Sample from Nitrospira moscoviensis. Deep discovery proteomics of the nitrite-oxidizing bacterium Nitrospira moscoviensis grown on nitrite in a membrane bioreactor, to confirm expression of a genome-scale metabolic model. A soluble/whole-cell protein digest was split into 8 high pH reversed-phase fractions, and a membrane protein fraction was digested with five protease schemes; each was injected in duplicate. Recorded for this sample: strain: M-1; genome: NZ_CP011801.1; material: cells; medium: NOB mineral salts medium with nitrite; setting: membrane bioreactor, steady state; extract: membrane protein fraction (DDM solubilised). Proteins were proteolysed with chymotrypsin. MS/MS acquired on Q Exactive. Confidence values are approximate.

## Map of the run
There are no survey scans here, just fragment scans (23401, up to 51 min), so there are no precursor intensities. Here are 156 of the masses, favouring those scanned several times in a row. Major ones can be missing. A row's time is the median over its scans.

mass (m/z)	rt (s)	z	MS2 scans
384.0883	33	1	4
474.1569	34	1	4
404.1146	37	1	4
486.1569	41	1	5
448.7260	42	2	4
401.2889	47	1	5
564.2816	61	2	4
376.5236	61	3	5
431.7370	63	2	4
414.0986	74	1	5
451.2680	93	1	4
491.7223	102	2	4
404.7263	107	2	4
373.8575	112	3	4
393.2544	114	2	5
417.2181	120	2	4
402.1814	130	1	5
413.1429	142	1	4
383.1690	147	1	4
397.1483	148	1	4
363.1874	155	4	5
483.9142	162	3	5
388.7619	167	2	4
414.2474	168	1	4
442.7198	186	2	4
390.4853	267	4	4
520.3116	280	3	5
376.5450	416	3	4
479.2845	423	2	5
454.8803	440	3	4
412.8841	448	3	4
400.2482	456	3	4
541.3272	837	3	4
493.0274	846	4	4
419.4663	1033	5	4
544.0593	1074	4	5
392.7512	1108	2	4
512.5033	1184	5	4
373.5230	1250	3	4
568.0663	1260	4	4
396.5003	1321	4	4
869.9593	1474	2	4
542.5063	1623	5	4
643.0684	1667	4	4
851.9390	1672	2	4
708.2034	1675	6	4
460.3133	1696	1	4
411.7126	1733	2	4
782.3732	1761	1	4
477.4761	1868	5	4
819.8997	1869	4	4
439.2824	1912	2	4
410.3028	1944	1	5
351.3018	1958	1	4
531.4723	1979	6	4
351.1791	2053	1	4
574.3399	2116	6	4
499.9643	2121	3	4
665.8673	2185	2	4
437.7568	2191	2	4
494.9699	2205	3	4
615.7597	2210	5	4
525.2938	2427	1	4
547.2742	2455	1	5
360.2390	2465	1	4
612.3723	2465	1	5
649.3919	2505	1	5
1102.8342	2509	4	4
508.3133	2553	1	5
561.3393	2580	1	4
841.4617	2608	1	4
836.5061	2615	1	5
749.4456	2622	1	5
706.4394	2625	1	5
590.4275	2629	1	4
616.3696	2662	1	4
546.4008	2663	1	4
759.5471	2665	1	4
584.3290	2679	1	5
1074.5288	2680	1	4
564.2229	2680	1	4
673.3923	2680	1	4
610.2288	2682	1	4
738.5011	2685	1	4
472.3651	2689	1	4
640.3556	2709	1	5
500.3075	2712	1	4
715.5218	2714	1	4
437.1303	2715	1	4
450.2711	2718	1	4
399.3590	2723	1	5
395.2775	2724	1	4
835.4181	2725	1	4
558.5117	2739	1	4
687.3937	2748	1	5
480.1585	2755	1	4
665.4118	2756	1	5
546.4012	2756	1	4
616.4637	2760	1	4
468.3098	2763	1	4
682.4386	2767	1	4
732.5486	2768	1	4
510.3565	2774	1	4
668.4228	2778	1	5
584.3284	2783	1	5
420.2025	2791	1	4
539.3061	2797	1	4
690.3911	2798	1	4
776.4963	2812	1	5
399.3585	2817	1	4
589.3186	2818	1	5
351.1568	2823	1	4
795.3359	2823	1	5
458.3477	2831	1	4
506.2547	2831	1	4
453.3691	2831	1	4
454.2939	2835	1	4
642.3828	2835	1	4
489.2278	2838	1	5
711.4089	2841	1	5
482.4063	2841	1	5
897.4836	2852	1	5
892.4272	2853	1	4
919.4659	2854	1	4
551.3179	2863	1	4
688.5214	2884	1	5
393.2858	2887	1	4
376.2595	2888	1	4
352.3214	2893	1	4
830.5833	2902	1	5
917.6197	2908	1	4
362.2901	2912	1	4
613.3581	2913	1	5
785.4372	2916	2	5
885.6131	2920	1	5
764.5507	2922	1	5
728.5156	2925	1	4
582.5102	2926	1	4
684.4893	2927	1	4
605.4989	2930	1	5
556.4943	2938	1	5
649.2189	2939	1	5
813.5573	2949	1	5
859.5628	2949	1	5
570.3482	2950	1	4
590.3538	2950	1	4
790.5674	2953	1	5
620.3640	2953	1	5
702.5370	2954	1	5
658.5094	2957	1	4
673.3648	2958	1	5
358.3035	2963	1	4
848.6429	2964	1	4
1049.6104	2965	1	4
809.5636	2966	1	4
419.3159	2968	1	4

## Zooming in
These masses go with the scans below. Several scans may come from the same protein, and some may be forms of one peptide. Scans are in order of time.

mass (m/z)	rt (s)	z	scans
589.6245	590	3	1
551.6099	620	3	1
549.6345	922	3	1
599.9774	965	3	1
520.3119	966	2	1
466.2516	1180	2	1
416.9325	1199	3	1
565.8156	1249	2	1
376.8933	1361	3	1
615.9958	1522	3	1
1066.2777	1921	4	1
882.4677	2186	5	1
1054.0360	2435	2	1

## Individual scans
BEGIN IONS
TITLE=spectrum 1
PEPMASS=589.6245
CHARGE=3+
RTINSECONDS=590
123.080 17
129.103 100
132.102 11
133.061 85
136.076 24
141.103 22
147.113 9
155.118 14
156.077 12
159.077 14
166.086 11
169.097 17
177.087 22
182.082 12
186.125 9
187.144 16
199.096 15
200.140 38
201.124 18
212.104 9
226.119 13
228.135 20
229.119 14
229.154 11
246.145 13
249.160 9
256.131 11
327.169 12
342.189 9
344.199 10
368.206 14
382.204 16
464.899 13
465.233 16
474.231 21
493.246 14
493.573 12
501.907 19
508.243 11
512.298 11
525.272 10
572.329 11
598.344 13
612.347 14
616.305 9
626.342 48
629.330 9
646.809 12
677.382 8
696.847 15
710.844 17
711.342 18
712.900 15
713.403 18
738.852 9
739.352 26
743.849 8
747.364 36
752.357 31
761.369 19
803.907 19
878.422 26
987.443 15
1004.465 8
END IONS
Peak identities:
133.06 → y1+
246.15 → y2+
1004.47 → y8+
342.19 → b4+
512.30 → b6+
626.34 → b8+
382.20 → b9++
878.42 → b10+
646.81 → b13++
710.84 → b14++
761.37 → b15++
228.14 → y2-H2O+
229.12 → y2-NH3+
987.44 → y8-NH3+
752.36 → b15-H2O++
598.34 → a8+
711.34 → b14++ isotope
Proposed peptide: RGAGLGGGHDEREQTLN
Confidence: near certain, 99%
Protein: ATP-dependent zinc metalloprotease FtsH (ftsH, A0A0K2GB75)

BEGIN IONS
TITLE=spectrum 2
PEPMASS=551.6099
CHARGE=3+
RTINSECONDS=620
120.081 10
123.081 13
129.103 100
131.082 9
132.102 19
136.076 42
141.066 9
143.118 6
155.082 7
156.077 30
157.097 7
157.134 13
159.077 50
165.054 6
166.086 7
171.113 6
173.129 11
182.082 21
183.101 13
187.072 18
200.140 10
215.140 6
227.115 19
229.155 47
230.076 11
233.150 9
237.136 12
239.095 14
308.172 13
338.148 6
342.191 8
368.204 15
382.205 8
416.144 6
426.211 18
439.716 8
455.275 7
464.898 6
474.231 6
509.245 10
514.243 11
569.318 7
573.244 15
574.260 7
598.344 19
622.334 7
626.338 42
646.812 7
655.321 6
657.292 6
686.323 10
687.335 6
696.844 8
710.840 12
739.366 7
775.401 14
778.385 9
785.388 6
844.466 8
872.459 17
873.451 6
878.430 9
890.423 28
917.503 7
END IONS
Compared with scan 1, the neutral mass is about 114.04 Da lighter. Shared peaks include scan 1's b4+, b8+, b9++, b10+, b13++ and b14++. Moved by the same mass: scan 1's y2+ to 132.10 (y1+ here), y8+ to 890.42 (y7+ here).
Peak identities:
132.10 → y1+
233.15 → y2+
775.40 → y6+
890.42 → y7+
514.24 → y8++
342.19 → b4+
455.28 → b5+
569.32 → b7+
626.34 → b8+
382.21 → b9++
878.43 → b10+
439.72 → b10++
646.81 → b13++
710.84 → b14++
215.14 → y2-H2O+
598.34 → a8+
Proposed peptide: RGAGLGGGHDEREQTL
Confidence: near certain, 99%
Protein: ATP-dependent zinc metalloprotease FtsH (ftsH, A0A0K2GB75)

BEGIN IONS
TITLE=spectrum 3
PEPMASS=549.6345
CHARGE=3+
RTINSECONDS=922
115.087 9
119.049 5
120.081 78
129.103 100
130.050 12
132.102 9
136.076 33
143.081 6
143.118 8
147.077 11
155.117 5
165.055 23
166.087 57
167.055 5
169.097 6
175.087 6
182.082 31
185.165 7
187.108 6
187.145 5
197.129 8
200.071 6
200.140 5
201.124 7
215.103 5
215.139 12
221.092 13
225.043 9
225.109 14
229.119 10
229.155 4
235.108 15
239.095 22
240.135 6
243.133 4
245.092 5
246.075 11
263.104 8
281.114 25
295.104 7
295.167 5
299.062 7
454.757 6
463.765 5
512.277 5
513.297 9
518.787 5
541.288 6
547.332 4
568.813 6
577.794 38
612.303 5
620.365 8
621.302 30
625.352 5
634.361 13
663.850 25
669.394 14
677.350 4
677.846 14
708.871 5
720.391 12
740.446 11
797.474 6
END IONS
Peak identities:
166.09 → y1+
281.11 → y2+
143.08 → b2+
541.29 → b5+
797.47 → b7+
463.77 → b8++
513.30 → b9++
634.36 → b11++
263.10 → y2-H2O+
454.76 → b8-H2O++
568.81 → b10-H2O++
625.35 → b11-H2O++
115.09 → a2+
120.08 → imm. F
Proposed peptide: AARQNKKEVEIVDF
Confidence: near certain, 99%
Protein: ATP-dependent zinc metalloprotease FtsH (ftsH, A0A0K2GB75)

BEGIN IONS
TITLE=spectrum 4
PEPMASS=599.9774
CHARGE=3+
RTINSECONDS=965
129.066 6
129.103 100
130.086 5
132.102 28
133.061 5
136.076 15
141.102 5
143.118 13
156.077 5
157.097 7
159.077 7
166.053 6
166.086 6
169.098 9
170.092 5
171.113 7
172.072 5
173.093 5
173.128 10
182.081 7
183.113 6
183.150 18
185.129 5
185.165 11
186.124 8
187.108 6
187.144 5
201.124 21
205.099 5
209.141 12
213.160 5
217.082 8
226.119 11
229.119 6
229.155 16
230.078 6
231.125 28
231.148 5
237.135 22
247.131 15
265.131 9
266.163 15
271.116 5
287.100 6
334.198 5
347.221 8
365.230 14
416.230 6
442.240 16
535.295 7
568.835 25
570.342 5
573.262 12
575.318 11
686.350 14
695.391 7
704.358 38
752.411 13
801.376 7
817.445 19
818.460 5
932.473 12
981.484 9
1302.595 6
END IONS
Peak identities:
132.10 → y1+
247.13 → y2+
575.32 → y5+
704.36 → y6+
817.45 → y7+
932.47 → y8+
266.16 → b2+
365.23 → b3+
695.39 → b7+
752.41 → b8+
981.48 → b10+
229.12 → y2-H2O+
686.35 → y6-H2O+
347.22 → b3-H2O+
287.10 → int(GND)
Proposed peptide: KHVTTGAGNDLERATDL
Confidence: near certain, 99%
Protein: ATP-dependent zinc metalloprotease FtsH (ftsH, A0A0K2GB75)

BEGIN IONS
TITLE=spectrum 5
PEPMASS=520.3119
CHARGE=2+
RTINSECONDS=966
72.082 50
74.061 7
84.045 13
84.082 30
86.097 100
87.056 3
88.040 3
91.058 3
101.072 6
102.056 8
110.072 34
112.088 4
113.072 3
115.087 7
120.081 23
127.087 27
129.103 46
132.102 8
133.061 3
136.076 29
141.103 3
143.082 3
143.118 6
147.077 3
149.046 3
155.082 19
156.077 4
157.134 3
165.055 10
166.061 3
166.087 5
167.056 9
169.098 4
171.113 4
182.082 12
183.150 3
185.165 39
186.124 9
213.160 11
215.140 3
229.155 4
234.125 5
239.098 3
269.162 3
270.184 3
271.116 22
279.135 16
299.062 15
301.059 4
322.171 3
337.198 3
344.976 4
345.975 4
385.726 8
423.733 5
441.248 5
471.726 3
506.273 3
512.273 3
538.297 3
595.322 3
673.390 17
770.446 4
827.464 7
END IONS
Peak identities:
132.10 → y1+
673.39 → y7+
337.20 → y7++
770.45 → y8+
385.73 → y8++
827.46 → y9+
213.16 → b2+
270.18 → b3+
215.14 → y2-H2O+
185.17 → a2+
441.25 → int(PGTGK)
538.30 → int(PPGTGK)
72.08 → imm. V
74.06 → imm. T
84.08 → imm. K-NH3
86.10 → imm. L/I
Proposed peptide: IVGPPGTGKTL
Confidence: toss-up, 60%
Not ruled out: LVGPPGTGKTL - long shot, 15%
Protein: ATP-dependent zinc metalloprotease FtsH (ftsH, A0A0K2GB75), if the peptide is right

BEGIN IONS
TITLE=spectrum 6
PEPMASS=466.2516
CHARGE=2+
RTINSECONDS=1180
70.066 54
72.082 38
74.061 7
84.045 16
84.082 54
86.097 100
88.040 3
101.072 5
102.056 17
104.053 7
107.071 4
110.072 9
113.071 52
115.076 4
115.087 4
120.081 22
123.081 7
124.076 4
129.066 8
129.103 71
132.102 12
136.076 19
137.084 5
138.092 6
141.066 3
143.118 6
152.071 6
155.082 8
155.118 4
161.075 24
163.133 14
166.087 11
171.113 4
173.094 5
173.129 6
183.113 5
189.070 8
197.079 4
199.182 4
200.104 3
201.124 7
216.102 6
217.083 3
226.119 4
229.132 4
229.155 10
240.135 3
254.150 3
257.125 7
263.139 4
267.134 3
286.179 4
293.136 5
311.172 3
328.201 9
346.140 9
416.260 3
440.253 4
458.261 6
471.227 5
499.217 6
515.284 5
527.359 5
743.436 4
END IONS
Peak identities:
132.10 → y1+
229.16 → y2+
286.18 → y3+
527.36 → y5+
743.44 → y7+
189.07 → b2+
161.08 → a2+
458.26 → int(SEKL)
70.07 → imm. P
84.05 → imm. E-H2O
84.08 → imm. K-NH3
86.10 → imm. L/I
102.06 → imm. E
104.05 → imm. M
Proposed peptide: GMSEKLGPL
Confidence: long shot, 30%
Protein: ATP-dependent zinc metalloprotease FtsH (ftsH, A0A0K2GB75), if the peptide is right

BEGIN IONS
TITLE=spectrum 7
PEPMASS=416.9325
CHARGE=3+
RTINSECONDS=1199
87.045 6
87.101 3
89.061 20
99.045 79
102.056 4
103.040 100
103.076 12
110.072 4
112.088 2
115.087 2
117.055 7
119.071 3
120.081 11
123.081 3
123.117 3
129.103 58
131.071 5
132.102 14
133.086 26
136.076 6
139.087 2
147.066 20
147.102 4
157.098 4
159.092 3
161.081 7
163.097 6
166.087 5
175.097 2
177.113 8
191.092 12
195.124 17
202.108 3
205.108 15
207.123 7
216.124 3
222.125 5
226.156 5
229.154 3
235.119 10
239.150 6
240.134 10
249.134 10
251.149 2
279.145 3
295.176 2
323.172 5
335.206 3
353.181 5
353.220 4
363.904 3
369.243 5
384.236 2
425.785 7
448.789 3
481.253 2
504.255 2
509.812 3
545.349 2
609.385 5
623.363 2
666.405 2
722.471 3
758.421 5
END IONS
Peak identities:
132.10 → y1+
448.79 → y9++
240.13 → b2+
353.22 → b3+
177.11 → b3++
623.36 → b6+
509.81 → b10++
222.13 → b2-H2O+
335.21 → b3-H2O+
112.09 → imm. R-NH3
Proposed peptide: [-17.0265]-QKLGGRIPKGVL
Confidence: very likely, 90%
Protein: ATP-dependent zinc metalloprotease FtsH (ftsH, A0A0K2GB75)

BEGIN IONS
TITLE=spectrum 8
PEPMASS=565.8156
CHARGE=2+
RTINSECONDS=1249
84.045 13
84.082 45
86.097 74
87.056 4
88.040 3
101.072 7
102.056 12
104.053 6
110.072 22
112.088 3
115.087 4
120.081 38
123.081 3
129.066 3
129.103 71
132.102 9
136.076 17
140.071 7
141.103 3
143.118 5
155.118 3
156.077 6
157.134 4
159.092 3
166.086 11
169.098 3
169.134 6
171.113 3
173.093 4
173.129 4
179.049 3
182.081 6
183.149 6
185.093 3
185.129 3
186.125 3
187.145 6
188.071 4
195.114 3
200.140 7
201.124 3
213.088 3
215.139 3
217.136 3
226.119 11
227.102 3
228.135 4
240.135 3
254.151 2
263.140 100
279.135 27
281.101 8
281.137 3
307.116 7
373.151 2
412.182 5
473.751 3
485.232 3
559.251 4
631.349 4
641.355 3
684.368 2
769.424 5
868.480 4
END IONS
Peak identities:
166.09 → y1+
263.14 → y2+
200.14 → b2+
641.36 → b7+
769.42 → b9+
254.15 → b3-NH3+
228.14 → int(AGV)
84.05 → imm. E-H2O
84.08 → imm. K-NH3
86.10 → imm. L/I
102.06 → imm. E
120.08 → imm. F
Proposed peptide: AKAIAGEAGVPF
Confidence: very likely, 90%
Protein: ATP-dependent zinc metalloprotease FtsH (ftsH, A0A0K2GB75)

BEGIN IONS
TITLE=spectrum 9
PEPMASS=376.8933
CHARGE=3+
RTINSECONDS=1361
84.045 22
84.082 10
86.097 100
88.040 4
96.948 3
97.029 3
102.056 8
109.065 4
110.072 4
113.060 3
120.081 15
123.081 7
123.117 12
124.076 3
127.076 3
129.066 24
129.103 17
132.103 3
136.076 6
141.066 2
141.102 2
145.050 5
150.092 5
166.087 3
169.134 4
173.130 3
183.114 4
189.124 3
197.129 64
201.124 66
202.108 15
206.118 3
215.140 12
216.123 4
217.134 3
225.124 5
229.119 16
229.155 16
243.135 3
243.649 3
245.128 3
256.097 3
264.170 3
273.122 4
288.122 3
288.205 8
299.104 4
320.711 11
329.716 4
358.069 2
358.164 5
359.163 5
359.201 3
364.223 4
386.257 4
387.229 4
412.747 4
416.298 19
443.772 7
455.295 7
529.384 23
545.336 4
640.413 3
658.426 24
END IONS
Peak identities:
132.10 → y1+
288.21 → y2+
416.30 → y3+
529.38 → y4+
658.43 → y5+
329.72 → y5++
386.26 → y6++
443.77 → y7++
243.14 → b2+
358.16 → b3+
640.41 → y5-H2O+
320.71 → y5-H2O++
225.12 → b2-H2O+
102.06 → a1+
215.14 → a2+
84.05 → imm. E-H2O
84.08 → imm. K-NH3
86.10 → imm. L/I
88.04 → imm. D
Proposed peptide: EIDLEIKRL
Confidence: near certain, 99%
Protein: ATP-dependent zinc metalloprotease FtsH (ftsH, A0A0K2GB75)

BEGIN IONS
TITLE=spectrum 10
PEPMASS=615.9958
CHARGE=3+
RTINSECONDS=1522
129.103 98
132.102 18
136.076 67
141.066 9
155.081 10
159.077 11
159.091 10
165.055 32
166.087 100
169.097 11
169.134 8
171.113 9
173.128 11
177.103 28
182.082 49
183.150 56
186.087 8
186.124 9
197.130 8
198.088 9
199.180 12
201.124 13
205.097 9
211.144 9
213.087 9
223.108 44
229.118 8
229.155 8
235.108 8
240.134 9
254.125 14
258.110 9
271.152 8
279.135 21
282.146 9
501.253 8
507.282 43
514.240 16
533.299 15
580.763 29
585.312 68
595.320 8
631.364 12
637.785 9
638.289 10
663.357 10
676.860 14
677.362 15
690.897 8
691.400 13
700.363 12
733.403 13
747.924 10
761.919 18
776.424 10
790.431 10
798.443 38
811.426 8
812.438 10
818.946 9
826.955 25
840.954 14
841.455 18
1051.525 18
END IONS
Peak identities:
166.09 → y1+
223.11 → y2+
1051.53 → y10+
271.15 → b2+
585.31 → b5+
533.30 → b9++
631.36 → b11++
733.40 → b13++
761.92 → b14++
812.44 → b15++
840.95 → b16++
205.10 → y2-H2O+
254.13 → b2-NH3+
841.46 → b16++ isotope
Proposed peptide: NRTVNPLNRPVFGGTGF
Confidence: near certain, 99%
Protein: Putative Outer membrane efflux protein (NITMOv2_3577, A0A0K2GGL0)

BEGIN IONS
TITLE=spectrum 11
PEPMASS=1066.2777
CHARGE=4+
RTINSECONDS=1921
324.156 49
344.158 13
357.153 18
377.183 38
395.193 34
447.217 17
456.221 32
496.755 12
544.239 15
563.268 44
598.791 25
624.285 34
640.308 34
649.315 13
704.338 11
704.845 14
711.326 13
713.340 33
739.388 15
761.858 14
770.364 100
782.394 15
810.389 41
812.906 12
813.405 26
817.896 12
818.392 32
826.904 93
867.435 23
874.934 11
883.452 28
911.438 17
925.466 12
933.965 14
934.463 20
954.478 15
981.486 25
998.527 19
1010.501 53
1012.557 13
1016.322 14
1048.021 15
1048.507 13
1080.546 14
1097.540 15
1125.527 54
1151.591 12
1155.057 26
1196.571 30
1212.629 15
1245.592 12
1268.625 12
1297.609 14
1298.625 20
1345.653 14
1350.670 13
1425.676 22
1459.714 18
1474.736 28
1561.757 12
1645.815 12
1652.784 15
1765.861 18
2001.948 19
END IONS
Peak identities:
324.16 → y3+
395.19 → y4+
1474.74 → y14+
1561.76 → y15+
624.29 → b5+
711.33 → b6+
810.39 → b7+
911.44 → b8+
456.22 → b8++
1010.50 → b9+
1125.53 → b10+
563.27 → b10++
1196.57 → b11+
598.79 → b11++
1297.61 → b12+
649.32 → b12++
1425.68 → b13+
713.34 → b13++
770.36 → b14++
1652.78 → b15+
826.90 → b15++
1765.86 → b16+
883.45 → b16++
933.97 → b17++
1048.02 → b20++
1097.54 → b21++
1155.06 → b22++
1268.63 → b24++
377.18 → y4-H2O+
447.22 → b8-H2O++
496.76 → b9-H2O++
640.31 → b12-H2O++
704.34 → b13-H2O++
761.86 → b14-NH3++
817.90 → b15-H2O++
818.39 → b15-NH3++
874.93 → b16-NH3++
925.47 → b17-NH3++
782.39 → a7+
344.16 → int(TQN)
357.15 → int(NQN)
704.85 → b13-H2O++ isotope
934.46 → b17++ isotope
Proposed peptide: DQRSHSVTVDATQNLITGGNVDLNYSPARSNVNQNVATGF selected as M+2
Confidence: near certain, 98%
Protein: Putative Outer membrane efflux protein (NITMOv2_3577, A0A0K2GGL0)

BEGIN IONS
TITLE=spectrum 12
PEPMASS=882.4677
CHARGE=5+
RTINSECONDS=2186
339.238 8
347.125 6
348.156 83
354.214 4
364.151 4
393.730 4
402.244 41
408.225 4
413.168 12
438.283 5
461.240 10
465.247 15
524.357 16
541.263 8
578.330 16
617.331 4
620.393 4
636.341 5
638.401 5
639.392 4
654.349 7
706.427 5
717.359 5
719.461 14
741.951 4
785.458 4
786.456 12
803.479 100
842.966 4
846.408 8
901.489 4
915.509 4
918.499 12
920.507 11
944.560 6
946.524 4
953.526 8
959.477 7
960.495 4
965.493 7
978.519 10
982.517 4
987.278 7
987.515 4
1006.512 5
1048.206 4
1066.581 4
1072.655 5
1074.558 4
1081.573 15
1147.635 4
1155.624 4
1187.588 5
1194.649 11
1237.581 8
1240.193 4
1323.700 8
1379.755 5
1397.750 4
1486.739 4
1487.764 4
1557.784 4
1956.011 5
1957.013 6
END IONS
Peak identities: no assignments
Proposed peptide: no reliable match

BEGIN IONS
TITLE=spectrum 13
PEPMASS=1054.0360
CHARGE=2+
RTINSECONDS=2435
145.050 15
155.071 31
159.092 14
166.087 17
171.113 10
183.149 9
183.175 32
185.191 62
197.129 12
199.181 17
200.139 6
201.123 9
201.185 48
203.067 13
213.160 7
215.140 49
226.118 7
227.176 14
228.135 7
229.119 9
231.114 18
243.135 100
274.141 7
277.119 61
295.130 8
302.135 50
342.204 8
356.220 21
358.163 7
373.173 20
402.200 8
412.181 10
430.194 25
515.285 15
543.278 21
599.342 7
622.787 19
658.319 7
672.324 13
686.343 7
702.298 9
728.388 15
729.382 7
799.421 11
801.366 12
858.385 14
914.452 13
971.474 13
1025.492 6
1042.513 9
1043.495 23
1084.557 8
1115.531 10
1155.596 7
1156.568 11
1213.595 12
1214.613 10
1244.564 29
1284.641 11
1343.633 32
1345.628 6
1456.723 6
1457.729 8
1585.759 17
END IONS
Peak identities:
166.09 → y1+
295.13 → y2+
203.07 → b2+
302.14 → b3+
373.17 → b4+
430.19 → b5+
543.28 → b6+
858.39 → b9+
1115.53 → b11+
1244.56 → b12+
622.79 → b12++
1343.63 → b13+
672.32 → b13++
1456.72 → b14+
1585.76 → b15+
277.12 → y2-H2O+
412.18 → b5-H2O+
274.14 → a3+
402.20 → a5+
515.29 → a6+
228.14 → int(VAG)
342.20 → int(EVL)
356.22 → int(LEI)
358.16 → int(IDE)
1457.73 → b14+ isotope
Proposed peptide: SDVAGIDEAKEEVLEIIEF selected as M+1
Confidence: near certain, 99%
Protein: ATP-dependent zinc metalloprotease FtsH (ftsH, A0A0K2GB75)

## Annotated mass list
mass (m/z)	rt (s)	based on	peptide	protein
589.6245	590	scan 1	RGAGLGGGHDEREQTLN	ftsH
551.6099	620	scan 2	RGAGLGGGHDEREQTL	ftsH
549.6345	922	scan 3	AARQNKKEVEIVDF	ftsH
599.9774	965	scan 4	KHVTTGAGNDLERATDL	ftsH
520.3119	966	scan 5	IVGPPGTGKTL (uncertain)	ftsH, if the peptide is right
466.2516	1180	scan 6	GMSEKLGPL (only a guess)	ftsH, if the peptide is right
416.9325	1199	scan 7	[-17.0265]-QKLGGRIPKGVL	ftsH
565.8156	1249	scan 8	AKAIAGEAGVPF	ftsH
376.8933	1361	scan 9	EIDLEIKRL	ftsH
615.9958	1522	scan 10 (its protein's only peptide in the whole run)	NRTVNPLNRPVFGGTGF	Putative Outer membrane efflux protein (A0A0K2GGL0) (rests on one peptide)
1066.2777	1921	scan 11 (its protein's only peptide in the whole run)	DQRSHSVTVDATQNLITGGNVDLNYSPARSNVNQNVATGF selected as M+2	Putative Outer membrane efflux protein (A0A0K2GGL0) (rests on one peptide)
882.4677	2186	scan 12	unknown	-
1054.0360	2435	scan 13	SDVAGIDEAKEEVLEIIEF selected as M+1	ftsH

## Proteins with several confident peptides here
- Scans 1, 2, 3, 4, 7, 8, 9 and 13: 8 peptides of ATP-dependent zinc metalloprotease FtsH (ftsH, A0A0K2GB75). These scans cover residues 154-172, 180-191, 204-215, 262-278, 374-387, 483-499 and 544-552 of its 603 residues. Scans 5 and 6 may belong here too.
- Scans 10 and 11: 2 peptides of Putative Outer membrane efflux protein (NITMOv2_3577, A0A0K2GGL0). These scans cover residues 93-109 and 118-157 of its 520 residues.